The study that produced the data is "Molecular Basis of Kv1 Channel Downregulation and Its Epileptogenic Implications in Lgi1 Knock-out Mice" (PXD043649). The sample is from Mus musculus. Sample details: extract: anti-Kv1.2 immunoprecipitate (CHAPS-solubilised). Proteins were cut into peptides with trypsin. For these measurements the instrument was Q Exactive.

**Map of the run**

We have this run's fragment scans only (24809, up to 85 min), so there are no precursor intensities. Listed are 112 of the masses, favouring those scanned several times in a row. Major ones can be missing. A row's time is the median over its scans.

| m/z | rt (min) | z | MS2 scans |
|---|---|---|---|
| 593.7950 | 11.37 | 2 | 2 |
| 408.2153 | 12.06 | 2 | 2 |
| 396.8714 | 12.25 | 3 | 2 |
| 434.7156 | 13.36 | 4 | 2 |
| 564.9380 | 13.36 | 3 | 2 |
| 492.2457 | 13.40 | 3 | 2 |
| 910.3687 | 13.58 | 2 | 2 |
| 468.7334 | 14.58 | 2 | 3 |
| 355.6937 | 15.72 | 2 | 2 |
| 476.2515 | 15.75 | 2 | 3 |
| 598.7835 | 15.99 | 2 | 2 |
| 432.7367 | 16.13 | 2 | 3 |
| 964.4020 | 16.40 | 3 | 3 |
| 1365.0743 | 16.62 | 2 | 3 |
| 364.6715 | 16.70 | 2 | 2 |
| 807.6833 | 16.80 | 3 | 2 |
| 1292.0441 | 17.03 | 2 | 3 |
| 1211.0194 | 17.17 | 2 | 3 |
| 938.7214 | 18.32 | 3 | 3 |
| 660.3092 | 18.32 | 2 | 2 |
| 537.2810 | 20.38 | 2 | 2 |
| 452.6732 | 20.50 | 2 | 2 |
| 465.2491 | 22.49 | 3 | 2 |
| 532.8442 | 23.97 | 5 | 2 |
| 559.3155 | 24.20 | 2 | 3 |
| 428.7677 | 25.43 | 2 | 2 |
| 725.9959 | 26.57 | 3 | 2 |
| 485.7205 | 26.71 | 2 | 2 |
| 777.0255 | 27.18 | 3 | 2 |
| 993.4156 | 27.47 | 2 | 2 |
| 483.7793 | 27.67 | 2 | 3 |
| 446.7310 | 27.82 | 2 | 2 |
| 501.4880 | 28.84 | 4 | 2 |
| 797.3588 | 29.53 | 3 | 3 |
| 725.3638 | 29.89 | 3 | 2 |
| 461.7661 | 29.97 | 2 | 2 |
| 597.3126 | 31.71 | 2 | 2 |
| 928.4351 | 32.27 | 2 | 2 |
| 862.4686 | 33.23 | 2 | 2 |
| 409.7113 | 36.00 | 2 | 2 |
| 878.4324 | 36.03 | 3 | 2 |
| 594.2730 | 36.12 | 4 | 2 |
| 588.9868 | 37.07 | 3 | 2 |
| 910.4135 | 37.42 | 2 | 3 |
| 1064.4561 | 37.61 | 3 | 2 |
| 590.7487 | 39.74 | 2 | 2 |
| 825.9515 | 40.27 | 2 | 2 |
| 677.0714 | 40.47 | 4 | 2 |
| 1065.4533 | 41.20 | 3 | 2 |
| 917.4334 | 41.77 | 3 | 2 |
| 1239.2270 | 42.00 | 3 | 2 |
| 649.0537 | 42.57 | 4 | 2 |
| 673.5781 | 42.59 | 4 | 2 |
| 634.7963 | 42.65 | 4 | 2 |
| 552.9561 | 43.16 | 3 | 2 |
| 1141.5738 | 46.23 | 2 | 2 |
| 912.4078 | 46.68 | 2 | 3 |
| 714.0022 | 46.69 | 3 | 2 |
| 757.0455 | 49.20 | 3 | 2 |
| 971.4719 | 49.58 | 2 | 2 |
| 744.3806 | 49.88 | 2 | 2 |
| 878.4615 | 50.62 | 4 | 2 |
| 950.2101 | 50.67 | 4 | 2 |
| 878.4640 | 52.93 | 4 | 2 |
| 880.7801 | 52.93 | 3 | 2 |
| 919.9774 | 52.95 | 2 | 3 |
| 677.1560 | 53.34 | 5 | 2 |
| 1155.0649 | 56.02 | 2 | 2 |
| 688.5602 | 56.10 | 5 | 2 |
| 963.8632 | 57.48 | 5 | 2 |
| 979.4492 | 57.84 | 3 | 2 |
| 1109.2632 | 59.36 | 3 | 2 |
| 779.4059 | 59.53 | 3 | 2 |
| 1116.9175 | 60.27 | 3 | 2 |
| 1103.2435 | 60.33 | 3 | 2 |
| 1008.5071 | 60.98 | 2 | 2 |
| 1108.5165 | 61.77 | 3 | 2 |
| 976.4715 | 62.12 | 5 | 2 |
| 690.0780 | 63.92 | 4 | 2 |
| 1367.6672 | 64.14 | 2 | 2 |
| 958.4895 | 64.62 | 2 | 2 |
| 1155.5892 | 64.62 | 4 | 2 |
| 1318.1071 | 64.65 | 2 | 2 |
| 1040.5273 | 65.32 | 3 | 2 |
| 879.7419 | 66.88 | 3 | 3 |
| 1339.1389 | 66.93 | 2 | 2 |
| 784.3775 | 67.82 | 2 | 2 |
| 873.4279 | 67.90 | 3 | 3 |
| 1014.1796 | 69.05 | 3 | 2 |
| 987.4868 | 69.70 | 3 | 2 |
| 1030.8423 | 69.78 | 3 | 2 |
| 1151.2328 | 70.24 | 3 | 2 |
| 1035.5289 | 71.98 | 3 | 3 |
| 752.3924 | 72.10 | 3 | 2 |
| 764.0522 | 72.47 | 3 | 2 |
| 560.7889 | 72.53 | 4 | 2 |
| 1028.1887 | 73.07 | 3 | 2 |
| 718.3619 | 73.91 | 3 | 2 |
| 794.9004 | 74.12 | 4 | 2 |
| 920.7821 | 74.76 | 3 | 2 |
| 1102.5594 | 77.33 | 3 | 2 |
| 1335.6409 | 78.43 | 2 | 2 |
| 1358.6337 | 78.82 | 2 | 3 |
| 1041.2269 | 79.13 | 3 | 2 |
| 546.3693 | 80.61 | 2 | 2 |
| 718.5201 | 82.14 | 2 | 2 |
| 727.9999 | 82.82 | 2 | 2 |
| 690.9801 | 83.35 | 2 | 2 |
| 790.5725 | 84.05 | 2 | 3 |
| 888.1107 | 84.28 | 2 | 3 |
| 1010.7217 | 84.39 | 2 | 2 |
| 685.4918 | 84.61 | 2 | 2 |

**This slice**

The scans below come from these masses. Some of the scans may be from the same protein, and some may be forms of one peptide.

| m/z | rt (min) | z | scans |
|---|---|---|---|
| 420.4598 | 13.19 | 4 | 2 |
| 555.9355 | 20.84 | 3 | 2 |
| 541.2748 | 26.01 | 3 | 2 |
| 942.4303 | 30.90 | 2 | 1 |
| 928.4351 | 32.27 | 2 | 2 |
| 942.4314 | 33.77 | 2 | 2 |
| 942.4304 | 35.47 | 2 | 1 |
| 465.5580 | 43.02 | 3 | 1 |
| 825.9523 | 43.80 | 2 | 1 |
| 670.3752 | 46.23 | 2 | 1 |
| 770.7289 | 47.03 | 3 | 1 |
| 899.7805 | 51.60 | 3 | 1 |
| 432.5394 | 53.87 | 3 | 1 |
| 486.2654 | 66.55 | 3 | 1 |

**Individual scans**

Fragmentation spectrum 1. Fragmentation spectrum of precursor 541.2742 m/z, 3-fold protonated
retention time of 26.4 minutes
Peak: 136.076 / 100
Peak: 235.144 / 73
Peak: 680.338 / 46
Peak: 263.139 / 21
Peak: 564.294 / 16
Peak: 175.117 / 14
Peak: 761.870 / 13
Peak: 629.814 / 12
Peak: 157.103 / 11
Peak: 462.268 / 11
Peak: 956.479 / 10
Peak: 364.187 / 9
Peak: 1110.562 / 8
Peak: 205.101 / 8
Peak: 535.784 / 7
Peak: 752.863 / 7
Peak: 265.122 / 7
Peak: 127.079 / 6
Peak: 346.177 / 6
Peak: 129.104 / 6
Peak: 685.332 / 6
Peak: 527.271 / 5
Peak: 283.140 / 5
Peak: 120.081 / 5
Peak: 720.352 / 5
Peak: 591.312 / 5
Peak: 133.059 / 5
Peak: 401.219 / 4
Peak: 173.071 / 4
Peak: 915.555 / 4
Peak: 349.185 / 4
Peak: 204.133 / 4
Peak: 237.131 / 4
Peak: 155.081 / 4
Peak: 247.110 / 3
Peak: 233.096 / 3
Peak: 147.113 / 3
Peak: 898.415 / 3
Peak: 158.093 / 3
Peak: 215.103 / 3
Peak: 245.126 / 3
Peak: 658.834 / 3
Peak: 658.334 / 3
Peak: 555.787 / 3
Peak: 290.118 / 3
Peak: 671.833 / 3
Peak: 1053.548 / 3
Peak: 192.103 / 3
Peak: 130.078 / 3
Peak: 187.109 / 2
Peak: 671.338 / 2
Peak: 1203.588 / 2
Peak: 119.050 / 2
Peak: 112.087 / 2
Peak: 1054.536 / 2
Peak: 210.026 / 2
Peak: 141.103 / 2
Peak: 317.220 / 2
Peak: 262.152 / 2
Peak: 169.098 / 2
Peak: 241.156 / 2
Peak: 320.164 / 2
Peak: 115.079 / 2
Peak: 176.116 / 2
Fragment annotation: 136.076 [imm Y], 235.144 [a2], 680.338 [y12^2+], 263.139 [b2], 564.294 [y10^2+], 175.117 [y1], 761.870 [y13^2+], 629.814 [y11^2+], 462.268 [y4], 956.479 [y8-NH3], 364.187 [b3], 1110.562 [y10-NH3], 205.101 [TM-CO internal], 535.784 [y9^2+], 752.863 [y13-H2O^2+], 346.177 [b3-H2O], 527.271 [y9-NH3^2+], 720.352 [y6], 591.312 [y5], 349.185 [y3], 155.081 [GP internal], 233.096 [TM internal], 158.093 [y1-NH3], 245.126 [b2-H2O], 290.118 [TMG internal], 671.833 [b12-H2O^2+], 671.338 [y12-H2O^2+], 112.087 [imm R-NH3], 262.152 [y2]
Potential peptides:
  VYTMGPPREELSSR, firm

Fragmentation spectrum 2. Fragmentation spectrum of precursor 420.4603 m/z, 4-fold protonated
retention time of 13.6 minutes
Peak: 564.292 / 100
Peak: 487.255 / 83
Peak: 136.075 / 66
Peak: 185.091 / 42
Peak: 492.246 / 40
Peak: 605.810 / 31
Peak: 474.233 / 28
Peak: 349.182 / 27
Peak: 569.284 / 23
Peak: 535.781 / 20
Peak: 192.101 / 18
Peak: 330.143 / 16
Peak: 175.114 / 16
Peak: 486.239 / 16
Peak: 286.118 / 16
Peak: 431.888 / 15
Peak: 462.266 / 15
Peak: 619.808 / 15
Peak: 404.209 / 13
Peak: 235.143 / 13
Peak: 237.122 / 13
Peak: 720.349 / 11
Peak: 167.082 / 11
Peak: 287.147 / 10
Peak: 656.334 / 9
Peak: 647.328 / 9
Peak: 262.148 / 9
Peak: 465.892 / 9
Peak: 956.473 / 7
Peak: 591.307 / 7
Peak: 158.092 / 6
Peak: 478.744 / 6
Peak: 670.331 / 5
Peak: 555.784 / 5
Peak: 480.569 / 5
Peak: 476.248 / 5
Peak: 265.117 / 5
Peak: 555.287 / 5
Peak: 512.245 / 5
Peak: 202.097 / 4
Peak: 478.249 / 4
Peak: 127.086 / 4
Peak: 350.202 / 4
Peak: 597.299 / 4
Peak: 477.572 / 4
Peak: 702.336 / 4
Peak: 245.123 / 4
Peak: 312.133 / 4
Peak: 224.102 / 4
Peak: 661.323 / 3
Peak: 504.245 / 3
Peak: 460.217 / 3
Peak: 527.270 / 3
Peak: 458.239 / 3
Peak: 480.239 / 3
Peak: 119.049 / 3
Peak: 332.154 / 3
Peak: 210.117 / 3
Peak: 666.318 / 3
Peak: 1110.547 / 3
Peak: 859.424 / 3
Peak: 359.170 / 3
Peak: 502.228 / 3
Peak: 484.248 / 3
Relative to scan 1, the neutral mass is about 57.01 Da heavier. Recurring here: scan 1's y2, y3, y4, y5, y6, y9^2+ and y10^2+.
Fragment annotation: 564.292 [y10^2+], 487.255 [y8^2+], 136.075 [imm Y], 349.182 [y3], 535.781 [y9^2+], 462.266 [y4], 237.122 [YT-CO internal], 720.349 [y6], 262.148 [y2], 956.473 [y8-NH3], 591.307 [y5], 158.092 [y1-NH3], 478.744 [y8-NH3^2+], 555.784 [y10-NH3^2+], 265.117 [YT internal], 555.287 [y10-H2O^2+], 512.245 [PREE internal], 478.249 [y8-H2O^2+], 702.336 [y6-H2O], 245.123 [y2-NH3], 527.270 [y9-NH3^2+], 480.239 [b8^2+], 332.154 [y3-NH3], 1110.547 [y10-NH3], 859.424 [y7-NH3]
Potential peptides:
  [Carbamidomethyl]-VYTMGPPREELSSR, fair

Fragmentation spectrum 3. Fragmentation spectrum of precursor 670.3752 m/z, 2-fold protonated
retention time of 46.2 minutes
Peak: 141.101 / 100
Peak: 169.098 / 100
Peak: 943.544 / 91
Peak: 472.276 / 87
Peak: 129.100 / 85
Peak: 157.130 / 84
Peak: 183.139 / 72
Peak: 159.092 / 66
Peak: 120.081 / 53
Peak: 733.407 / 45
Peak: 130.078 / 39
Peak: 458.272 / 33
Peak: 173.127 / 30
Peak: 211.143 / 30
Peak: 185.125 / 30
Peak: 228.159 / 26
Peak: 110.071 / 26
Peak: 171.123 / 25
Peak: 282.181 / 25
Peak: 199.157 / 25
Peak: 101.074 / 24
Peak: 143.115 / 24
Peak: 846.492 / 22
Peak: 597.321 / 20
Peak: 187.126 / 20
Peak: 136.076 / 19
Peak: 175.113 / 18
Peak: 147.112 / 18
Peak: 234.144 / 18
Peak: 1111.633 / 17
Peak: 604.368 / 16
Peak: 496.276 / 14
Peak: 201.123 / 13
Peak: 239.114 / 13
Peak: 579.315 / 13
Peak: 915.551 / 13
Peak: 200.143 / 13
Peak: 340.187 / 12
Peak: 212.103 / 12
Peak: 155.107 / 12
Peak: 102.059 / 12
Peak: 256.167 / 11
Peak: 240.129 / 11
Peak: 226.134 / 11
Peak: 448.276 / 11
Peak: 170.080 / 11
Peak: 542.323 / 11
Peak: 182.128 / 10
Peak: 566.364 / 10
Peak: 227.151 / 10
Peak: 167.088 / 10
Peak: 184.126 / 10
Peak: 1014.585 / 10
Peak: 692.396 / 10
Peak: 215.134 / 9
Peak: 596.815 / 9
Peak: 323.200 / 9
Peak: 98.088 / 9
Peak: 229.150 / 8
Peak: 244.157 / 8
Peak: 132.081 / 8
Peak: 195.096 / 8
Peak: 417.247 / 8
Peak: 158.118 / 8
Fragment annotation: 943.544 [y8], 472.276 [y8^2+], 129.100 [y1-H2O], 733.407 [y6], 846.492 [y7], 597.321 [b11^2+], 147.112 [y1], 234.144 [y2], 1111.633 [y10], 604.368 [y5], 201.123 [a2], 448.276 [y4], 1014.585 [y9]
Potential peptides:
  DLPAPIERTISK, firm

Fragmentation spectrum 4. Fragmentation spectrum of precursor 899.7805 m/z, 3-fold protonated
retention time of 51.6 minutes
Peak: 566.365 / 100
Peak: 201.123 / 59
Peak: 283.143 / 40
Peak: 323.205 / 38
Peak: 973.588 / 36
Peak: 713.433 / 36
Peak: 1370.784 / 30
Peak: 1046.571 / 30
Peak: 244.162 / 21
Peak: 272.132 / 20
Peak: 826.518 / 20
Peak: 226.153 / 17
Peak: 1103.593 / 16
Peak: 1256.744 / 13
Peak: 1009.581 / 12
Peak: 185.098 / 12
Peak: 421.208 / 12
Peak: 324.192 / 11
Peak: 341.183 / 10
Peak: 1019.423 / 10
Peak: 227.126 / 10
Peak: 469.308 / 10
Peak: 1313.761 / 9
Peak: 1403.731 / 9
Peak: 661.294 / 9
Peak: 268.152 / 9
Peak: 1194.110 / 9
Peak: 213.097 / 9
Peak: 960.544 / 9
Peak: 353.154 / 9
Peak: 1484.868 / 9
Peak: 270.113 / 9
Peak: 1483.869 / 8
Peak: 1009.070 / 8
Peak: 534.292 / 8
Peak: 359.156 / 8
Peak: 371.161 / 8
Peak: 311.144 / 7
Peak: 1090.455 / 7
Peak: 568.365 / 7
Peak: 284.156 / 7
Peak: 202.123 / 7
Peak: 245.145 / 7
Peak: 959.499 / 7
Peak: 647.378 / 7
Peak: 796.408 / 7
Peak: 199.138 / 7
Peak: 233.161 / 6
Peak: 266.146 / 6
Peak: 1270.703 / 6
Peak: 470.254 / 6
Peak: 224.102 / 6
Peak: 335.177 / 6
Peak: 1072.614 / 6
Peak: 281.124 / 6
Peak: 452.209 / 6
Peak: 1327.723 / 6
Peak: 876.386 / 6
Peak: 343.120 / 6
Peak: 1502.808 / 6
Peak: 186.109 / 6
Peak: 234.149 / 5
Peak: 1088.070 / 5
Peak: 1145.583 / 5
Fragment annotation: 283.143 [a2], 1103.593 [y10], 1403.731 [y13], 1194.110 [y22^2+], 311.144 [b2], 959.499 [y17^2+], 796.408 [y22^3+], 1270.703 [y12-H2O], 1502.808 [y14], 234.149 [y2], 1088.070 [y20^2+], 1145.583 [y21^2+]
Potential peptides:
  YFPDGTVTWQVDGKPLTTGIE[Carbamidomethyl]TSK, speculative
  YFPDGTVTWQVDGK[Carbamidomethyl]PLTTGIETSK, speculative
  YFPDGTVTWQVD[Carbamidomethyl]GKPLTTGIETSK, speculative

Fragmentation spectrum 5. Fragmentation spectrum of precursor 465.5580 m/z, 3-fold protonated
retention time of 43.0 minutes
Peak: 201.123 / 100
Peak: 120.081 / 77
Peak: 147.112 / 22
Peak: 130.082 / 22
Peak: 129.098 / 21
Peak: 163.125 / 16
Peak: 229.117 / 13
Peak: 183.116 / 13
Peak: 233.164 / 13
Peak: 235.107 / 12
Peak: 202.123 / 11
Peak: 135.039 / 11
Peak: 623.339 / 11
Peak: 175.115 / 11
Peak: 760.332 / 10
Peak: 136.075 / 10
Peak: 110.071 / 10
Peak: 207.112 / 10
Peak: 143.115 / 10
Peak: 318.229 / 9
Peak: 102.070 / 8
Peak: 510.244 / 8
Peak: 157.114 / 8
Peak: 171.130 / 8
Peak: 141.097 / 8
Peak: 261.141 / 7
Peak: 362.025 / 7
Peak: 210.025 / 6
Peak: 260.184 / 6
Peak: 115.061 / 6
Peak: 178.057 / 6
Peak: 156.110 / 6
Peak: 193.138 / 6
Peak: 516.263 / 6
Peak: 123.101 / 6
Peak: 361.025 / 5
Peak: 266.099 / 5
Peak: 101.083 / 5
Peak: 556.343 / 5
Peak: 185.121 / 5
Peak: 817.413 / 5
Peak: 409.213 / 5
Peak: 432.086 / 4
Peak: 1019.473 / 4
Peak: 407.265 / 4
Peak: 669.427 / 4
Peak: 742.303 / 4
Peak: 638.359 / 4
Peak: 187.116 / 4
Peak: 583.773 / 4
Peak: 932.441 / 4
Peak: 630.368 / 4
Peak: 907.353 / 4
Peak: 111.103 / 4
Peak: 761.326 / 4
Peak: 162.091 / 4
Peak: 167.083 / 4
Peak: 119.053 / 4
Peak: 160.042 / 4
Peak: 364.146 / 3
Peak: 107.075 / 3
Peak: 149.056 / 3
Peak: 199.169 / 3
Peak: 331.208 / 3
Fragment annotation: 201.123 [a2], 120.081 [imm F], 147.112 [y1], 229.117 [b2], 235.107 [FS internal], 623.339 [y5], 110.071 [imm H], 207.112 [FS-CO internal], 510.244 [y9^2+], 817.413 [y7], 409.213 [y7^2+], 1019.473 [y9], 407.265 [y3], 583.773 [y10^2+], 932.441 [y8], 364.146 [SEF internal]
Potential peptides:
  DLFSDGHSEFLK, firm

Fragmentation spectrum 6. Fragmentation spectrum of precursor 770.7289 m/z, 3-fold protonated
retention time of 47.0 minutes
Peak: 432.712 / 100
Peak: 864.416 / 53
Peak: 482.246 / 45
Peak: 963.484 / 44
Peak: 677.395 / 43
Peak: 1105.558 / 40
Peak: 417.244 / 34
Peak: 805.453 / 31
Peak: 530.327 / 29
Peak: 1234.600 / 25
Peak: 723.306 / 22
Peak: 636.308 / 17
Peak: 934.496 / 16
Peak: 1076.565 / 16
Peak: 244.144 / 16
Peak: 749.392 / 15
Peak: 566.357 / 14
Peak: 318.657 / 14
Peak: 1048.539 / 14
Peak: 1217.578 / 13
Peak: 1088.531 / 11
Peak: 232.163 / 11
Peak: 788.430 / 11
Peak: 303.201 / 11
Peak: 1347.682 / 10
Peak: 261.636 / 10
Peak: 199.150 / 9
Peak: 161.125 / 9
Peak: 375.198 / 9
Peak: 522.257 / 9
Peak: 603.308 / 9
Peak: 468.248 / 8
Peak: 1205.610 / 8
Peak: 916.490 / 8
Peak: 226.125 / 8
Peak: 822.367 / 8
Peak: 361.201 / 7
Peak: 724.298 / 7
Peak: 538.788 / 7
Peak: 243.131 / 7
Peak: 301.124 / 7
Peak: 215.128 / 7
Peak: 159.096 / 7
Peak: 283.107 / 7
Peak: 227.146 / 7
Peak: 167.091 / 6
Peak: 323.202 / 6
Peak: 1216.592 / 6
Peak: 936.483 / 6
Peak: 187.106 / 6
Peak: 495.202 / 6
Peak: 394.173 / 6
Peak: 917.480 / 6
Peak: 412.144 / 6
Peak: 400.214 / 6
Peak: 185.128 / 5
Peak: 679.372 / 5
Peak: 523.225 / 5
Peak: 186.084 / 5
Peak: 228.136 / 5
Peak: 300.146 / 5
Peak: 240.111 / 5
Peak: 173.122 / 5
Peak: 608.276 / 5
Fragment annotation: no assignments
Potential peptides: no confident match

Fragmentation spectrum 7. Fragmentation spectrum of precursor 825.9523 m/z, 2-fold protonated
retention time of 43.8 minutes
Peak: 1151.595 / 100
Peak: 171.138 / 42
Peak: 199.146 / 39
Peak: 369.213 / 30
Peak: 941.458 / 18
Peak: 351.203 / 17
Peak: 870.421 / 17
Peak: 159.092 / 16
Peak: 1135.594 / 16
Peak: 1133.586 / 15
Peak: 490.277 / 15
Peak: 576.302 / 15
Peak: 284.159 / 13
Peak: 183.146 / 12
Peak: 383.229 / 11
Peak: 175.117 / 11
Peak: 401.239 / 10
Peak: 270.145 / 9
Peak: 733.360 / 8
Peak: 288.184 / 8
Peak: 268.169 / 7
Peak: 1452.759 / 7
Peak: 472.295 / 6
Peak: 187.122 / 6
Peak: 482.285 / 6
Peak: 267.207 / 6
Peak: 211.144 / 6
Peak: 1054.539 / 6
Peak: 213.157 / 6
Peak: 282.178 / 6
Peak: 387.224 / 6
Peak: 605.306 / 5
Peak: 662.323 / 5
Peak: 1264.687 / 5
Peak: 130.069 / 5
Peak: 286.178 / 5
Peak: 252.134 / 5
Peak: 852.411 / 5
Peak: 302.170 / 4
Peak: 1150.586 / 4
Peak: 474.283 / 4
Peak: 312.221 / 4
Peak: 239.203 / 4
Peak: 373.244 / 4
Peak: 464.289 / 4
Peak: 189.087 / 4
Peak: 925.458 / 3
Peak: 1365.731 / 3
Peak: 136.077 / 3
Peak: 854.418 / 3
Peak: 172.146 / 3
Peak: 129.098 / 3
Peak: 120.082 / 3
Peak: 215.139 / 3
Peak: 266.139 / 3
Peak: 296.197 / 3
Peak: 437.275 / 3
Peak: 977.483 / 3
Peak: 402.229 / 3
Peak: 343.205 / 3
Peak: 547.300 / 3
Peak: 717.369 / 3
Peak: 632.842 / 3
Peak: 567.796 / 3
Fragment annotation: 1151.595 [y9], 199.146 [b2], 369.213 [b4-H2O], 941.458 [y7], 159.092 [imm W], 1133.586 [y9-H2O], 576.302 [y9^2+], 284.159 [STL-H2O internal], 175.117 [y1], 401.239 [VSTL internal], 268.169 [b3-H2O], 1452.759 [y12], 211.144 [LP internal], 1054.539 [y8], 387.224 [b4], 1264.687 [y10], 286.178 [b3], 302.170 [STL internal], 474.283 [y3], 189.087 [ST internal], 1365.731 [y11], 854.418 [y6], 215.139 [TL internal], 717.369 [y5], 632.842 [y10^2+], 567.796 [y9-NH3^2+]
Potential peptides:
  VVSTLPISHQDWLR, fair

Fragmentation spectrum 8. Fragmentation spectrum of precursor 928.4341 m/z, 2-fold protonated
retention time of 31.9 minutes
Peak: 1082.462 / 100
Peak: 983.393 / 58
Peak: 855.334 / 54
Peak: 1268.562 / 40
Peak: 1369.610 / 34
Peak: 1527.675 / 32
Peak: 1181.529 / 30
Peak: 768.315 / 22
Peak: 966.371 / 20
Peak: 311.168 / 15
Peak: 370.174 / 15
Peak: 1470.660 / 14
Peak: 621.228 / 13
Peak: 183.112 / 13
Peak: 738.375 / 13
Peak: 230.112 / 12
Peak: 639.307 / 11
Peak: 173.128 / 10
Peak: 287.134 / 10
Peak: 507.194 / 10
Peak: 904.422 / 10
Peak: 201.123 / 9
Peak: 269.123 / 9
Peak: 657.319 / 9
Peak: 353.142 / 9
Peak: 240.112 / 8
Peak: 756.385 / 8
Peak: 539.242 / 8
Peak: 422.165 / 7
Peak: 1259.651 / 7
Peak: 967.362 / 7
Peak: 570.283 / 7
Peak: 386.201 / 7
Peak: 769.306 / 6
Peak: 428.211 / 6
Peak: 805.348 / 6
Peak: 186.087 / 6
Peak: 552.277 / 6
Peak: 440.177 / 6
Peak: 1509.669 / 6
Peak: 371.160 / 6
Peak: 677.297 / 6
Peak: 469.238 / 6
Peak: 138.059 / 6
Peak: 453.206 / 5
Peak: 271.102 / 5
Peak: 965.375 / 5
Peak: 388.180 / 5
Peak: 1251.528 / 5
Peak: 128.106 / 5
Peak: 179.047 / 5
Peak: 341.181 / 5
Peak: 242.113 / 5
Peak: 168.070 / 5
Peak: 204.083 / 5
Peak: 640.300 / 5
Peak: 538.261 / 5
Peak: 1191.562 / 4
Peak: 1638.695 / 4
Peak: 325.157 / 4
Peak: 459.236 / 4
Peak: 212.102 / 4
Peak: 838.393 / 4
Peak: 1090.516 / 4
Fragment annotation: 1082.462 [y9], 983.393 [y8], 855.334 [y7], 1268.562 [y11], 1369.610 [y12], 1527.675 [y14], 1181.529 [y10], 966.371 [y8-NH3], 311.168 [b3-H2O], 1470.660 [y13], 183.112 [b2-H2O], 230.112 [TQ internal], 173.128 [a2], 287.134 [TQG internal], 507.194 [y4], 201.123 [b2], 269.123 [TQG-H2O internal], 657.319 [b7-H2O], 756.385 [b8-H2O], 570.283 [b6-H2O], 386.201 [b4], 186.087 [QG internal], 1509.669 [y14-H2O], 469.238 [b5-H2O], 965.375 [y8-H2O], 388.180 [TQGT internal], 1251.528 [y11-NH3], 179.047 [y1], 1638.695 [y15-NH3], 212.102 [TQ-H2O internal]
Potential peptides:
  VTQGTTSVVQSFNRGDC[Carbamidomethyl], firm

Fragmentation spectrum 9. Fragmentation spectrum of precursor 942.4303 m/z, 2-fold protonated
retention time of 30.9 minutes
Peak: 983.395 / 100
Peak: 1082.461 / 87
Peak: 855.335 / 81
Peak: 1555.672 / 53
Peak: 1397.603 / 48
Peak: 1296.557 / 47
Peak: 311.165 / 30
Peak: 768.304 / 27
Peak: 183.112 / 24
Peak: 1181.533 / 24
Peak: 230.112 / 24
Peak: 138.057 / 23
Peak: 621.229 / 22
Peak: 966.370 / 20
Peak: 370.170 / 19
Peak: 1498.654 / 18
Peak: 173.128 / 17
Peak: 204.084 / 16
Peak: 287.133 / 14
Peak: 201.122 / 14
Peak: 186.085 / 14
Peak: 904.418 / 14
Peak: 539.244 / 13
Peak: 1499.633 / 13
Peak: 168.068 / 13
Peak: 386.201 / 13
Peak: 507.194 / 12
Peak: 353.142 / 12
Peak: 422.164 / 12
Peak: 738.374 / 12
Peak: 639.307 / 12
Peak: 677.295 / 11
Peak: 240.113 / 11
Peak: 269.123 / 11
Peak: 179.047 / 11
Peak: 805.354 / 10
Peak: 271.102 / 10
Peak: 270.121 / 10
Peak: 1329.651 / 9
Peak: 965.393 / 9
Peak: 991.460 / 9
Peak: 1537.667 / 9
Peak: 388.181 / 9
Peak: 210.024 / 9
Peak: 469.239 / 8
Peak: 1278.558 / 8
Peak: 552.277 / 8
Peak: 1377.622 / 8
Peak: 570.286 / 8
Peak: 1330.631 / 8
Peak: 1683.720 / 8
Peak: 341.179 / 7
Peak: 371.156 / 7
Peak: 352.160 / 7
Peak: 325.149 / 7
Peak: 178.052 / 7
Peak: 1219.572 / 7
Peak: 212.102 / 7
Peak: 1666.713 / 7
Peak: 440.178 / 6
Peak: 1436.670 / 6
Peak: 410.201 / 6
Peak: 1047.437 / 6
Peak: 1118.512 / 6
Compared with scan 8, the neutral mass is about 27.99 Da heavier. Recurring here: that scan's b2, b4, y1, y4, y7, y8, y9 and y10. Moved by the same mass: that scan's y11 to 1296.557, y12 to 1397.603, y13 to 1498.654, y14 to 1555.672.
Fragment annotation: 983.395 [y8], 1082.461 [y9], 855.335 [y7], 1555.672 [y14], 1397.603 [y12], 1296.557 [y11], 311.165 [b3-H2O], 768.304 [y6], 183.112 [b2-H2O], 1181.533 [y10], 230.112 [TQ internal], 966.370 [y8-NH3], 1498.654 [y13], 173.128 [a2], 287.133 [TQG internal], 201.122 [b2], 186.085 [QG internal], 386.201 [b4], 507.194 [y4], 269.123 [TQG-H2O internal], 179.047 [y1], 1537.667 [y14-H2O], 388.181 [TQGT internal], 469.239 [b5-H2O], 570.286 [b6-H2O], 1683.720 [y15], 212.102 [TQ-H2O internal], 1666.713 [y15-NH3]
Potential peptides:
  VTQGTTS[Formyl]VVQSFNRGDC[Carbamidomethyl], good

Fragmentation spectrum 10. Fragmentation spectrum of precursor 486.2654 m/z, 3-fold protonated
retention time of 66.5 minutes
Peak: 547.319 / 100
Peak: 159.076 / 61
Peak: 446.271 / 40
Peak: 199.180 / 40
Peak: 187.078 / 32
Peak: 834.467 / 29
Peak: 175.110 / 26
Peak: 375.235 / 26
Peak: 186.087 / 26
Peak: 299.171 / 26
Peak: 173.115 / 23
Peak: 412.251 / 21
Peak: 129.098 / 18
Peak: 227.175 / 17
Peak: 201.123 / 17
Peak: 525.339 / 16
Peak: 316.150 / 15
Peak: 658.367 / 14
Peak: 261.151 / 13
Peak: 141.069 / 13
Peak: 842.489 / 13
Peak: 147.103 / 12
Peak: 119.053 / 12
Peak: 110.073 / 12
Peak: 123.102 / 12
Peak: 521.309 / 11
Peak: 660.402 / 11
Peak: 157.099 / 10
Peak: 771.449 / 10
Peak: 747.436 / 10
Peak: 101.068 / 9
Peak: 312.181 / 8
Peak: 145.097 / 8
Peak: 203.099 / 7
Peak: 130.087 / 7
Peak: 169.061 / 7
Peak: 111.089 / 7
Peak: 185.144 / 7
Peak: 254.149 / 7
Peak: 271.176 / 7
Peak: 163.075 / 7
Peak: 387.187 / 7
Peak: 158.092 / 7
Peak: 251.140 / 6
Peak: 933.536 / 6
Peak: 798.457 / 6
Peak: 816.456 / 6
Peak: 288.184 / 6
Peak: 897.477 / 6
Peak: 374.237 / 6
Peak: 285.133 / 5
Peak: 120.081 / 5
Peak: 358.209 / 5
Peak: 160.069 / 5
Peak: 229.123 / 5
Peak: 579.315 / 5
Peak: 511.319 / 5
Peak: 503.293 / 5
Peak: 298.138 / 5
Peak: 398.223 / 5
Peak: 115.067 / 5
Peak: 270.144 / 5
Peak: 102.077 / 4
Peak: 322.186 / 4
Fragment annotation: 159.076 [a2], 658.367 [y5], 261.151 [y2], 842.489 [y7], 110.073 [imm H], 521.309 [y4], 771.449 [y6], 130.087 [y1-NH3], 169.061 [b2-H2O], 387.187 [b4], 374.237 [y3], 120.081 [imm F], 579.315 [y10^2+], 503.293 [y4-H2O]
Potential peptides:
  DALSDLALHFLNK, firm

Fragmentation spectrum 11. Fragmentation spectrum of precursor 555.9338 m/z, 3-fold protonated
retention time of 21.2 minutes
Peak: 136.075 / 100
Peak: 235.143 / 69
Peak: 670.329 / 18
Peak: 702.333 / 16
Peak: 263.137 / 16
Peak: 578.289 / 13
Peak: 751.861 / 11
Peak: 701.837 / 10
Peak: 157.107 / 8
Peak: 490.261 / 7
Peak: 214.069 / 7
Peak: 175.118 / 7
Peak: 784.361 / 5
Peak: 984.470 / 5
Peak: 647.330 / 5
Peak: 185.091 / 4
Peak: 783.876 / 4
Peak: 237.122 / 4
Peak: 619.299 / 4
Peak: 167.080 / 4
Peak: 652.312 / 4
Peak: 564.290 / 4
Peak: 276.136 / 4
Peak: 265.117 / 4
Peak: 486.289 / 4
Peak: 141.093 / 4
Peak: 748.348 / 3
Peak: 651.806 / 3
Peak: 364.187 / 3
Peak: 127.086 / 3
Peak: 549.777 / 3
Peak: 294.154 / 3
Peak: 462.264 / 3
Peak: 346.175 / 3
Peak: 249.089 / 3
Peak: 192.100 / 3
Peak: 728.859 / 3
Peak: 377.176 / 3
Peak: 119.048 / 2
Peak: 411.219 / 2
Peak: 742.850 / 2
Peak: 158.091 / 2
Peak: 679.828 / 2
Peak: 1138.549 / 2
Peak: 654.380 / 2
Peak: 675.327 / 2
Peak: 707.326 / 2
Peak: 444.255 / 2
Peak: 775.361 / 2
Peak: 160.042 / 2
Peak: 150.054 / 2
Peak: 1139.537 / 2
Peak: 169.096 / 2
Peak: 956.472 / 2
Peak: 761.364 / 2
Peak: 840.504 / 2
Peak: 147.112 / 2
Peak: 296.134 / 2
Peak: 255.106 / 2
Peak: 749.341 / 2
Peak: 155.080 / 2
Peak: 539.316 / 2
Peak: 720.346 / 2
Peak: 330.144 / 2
Fragment annotation: 136.075 [imm Y], 235.143 [a2], 670.329 [y12-CH4SO^2+], 702.333 [y12^2+], 263.137 [b2], 578.289 [y10^2+], 751.861 [y13-CH4SO^2+], 157.107 [y1-H2O], 490.261 [y4], 175.118 [y1], 984.470 [y8-NH3], 783.876 [y13^2+], 237.122 [y4-NH3^2+], 619.299 [y5], 652.312 [y11^2+ isotope], 265.117 [YT internal], 748.348 [y6], 651.806 [y11^2+], 364.187 [b3], 127.086 [GP-CO internal], 549.777 [y9^2+], 346.175 [b3-H2O], 249.089 [TM[Oxidation] internal], 377.176 [y3], 158.091 [y1-NH3], 679.828 [b12-H2O^2+], 1138.549 [y10-NH3], 775.361 [y13-NH3^2+], 155.080 [GP internal]
Potential peptides:
  VYTM[Oxidation]GPPREELSS[Formyl]R, tentative
  VYTM[Oxidation]GPPREELS[Formyl]SR, tentative

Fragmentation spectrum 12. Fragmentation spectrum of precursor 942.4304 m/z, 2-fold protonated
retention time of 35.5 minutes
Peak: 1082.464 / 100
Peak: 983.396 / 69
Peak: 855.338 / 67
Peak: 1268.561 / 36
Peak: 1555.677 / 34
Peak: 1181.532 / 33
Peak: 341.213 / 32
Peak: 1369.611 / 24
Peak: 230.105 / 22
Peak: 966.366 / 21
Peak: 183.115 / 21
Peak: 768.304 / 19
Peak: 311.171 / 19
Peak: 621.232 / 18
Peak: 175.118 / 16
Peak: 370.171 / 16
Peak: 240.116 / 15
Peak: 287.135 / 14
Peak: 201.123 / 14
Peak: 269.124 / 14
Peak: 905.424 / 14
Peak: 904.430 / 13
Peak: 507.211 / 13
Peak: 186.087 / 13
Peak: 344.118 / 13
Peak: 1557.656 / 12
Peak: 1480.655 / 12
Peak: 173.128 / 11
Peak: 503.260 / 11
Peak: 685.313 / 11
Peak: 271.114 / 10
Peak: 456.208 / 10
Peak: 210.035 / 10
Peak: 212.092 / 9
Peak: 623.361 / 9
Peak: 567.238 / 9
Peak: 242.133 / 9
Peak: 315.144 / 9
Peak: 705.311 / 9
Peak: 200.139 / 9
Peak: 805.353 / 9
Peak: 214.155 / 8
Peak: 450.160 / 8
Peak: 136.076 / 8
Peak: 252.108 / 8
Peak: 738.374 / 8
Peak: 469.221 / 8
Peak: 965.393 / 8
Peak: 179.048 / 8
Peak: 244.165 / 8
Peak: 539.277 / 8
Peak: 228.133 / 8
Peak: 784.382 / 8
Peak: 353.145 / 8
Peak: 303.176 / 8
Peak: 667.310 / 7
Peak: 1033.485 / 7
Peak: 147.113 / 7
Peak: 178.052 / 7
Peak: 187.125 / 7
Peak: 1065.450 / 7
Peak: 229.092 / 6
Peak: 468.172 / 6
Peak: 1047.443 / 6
The same precursor as scan 9, but 5 min later. A modification may sit on another residue here, which would move the fragments between the two sites. The peaks in common include that scan's b2, y1, y6, y7, y8, y9, y10 and y14.
Fragment annotation: 1082.464 [y9], 983.396 [y8], 855.338 [y7], 1268.561 [y11], 1555.677 [y14], 1181.532 [y10], 1369.611 [y12], 966.366 [y8-NH3], 768.304 [y6], 311.171 [b3-H2O], 287.135 [TQG internal], 201.123 [b2], 269.124 [TQG-H2O internal], 186.087 [QG internal], 1480.655 [y13-H2O], 173.128 [a2], 685.313 [y12^2+], 200.139 [VQ-CO internal], 965.393 [y8-H2O], 179.048 [y1], 228.133 [VQ internal], 784.382 [b8-H2O]
Potential peptides:
  VTQGT[Formyl]TSVVQSFNRGDC[Carbamidomethyl], fair
  VTQGTT[Formyl]SVVQSFNRGDC[Carbamidomethyl], speculative

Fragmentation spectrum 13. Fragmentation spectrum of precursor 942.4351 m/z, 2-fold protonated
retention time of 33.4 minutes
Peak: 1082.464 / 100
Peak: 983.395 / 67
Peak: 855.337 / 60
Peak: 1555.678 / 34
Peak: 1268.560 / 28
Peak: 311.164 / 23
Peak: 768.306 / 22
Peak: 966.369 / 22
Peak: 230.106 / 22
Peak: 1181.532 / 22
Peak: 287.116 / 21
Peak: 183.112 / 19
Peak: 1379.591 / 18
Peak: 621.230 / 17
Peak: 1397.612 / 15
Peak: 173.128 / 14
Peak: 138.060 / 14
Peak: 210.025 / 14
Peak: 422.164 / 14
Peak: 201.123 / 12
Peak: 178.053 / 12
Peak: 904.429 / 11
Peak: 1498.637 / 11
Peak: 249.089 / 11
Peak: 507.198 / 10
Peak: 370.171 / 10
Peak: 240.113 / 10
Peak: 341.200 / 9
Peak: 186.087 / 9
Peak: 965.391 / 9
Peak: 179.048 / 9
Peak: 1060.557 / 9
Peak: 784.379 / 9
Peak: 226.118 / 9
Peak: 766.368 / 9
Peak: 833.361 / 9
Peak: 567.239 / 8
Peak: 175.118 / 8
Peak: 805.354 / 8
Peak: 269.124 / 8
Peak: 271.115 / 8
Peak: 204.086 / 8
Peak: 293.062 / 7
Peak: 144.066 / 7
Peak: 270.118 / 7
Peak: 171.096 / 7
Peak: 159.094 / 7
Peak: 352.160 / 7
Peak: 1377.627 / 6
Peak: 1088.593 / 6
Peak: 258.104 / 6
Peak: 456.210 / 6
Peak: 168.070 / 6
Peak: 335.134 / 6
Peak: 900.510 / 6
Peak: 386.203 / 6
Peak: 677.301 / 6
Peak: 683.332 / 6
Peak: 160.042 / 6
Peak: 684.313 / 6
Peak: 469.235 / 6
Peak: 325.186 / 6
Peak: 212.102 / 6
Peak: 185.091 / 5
Same precursor as scan 9, but 2 min later. A modification may sit on another residue here, which would move the fragments between the two sites. The peaks in common include scan 9's y6, y7, y8, y9, y10, y12, y13 and y14.
Fragment annotation: 1082.464 [y9], 983.395 [y8], 855.337 [y7], 1555.678 [y14], 1268.560 [y11], 768.306 [y6], 966.369 [y8-NH3], 1181.532 [y10], 183.112 [b2-H2O], 1379.591 [y12-H2O], 621.230 [y5], 1397.612 [y12], 173.128 [a2], 201.123 [b2], 1498.637 [y13], 507.198 [y4], 186.087 [QG internal], 965.391 [y8-H2O], 179.048 [y1], 784.379 [b8-H2O], 833.361 [y15-H2O^2+], 386.203 [b4], 469.235 [b5-H2O]
Potential peptides:
  VTQGTT[Formyl]SVVQSFNRGDC[Carbamidomethyl], good

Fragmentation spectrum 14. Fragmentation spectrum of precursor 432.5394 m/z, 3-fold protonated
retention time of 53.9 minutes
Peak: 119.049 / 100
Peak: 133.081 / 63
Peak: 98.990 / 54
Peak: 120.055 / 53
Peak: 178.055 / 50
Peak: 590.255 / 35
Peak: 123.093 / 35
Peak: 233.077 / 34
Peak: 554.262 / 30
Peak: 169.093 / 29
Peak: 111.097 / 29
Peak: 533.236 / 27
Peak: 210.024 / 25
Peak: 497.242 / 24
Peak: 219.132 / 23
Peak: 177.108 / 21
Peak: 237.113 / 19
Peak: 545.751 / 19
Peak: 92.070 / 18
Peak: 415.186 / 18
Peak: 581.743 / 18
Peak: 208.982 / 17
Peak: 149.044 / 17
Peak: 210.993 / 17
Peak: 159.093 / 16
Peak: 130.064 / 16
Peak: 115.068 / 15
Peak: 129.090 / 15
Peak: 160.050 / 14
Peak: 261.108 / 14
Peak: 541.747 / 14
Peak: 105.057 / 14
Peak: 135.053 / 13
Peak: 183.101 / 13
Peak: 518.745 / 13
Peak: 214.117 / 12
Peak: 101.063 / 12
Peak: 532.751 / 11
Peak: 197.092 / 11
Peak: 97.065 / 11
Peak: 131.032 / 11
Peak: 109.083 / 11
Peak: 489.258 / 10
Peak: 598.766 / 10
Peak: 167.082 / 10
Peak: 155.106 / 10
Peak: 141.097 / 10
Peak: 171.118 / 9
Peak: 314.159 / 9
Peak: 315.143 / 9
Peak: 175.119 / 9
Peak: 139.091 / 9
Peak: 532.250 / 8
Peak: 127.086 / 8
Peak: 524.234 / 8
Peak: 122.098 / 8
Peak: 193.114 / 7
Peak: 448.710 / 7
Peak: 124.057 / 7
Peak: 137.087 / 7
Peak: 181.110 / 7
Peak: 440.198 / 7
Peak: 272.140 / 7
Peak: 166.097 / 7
Fragment annotation: no assignments
Potential peptides: not identified

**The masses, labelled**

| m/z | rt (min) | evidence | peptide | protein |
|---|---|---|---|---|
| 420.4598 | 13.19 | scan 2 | [Carbamidomethyl]-VYTMGPPREELSSR (uncertain) | - |
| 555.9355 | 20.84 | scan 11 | VYTM[Oxidation]GPPREELSS[Formyl]R (site uncertain) | - |
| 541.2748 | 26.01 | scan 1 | VYTMGPPREELSSR | - |
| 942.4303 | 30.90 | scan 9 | VTQGTTS[Formyl]VVQSFNRGDC[Carbamidomethyl] | - |
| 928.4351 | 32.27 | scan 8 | VTQGTTSVVQSFNRGDC[Carbamidomethyl] | - |
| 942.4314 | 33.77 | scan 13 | VTQGTT[Formyl]SVVQSFNRGDC[Carbamidomethyl] | - |
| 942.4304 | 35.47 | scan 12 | VTQGT[Formyl]TSVVQSFNRGDC[Carbamidomethyl] (site uncertain) | - |
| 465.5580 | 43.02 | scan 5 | DLFSDGHSEFLK | Pdia3 |
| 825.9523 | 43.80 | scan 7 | VVSTLPISHQDWLR (uncertain) | - |
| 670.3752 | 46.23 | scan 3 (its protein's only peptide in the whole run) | DLPAPIERTISK | Ighg2a (or a close relative) (rests on one peptide) |
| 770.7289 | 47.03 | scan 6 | unlabelled | - |
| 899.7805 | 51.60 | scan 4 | YFPDGTVTWQVDGKPLTTGIE[Carbamidomethyl]TSK (only a guess) | - |
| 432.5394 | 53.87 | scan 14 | unlabelled | - |
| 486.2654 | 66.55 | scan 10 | DALSDLALHFLNK | Cct4 |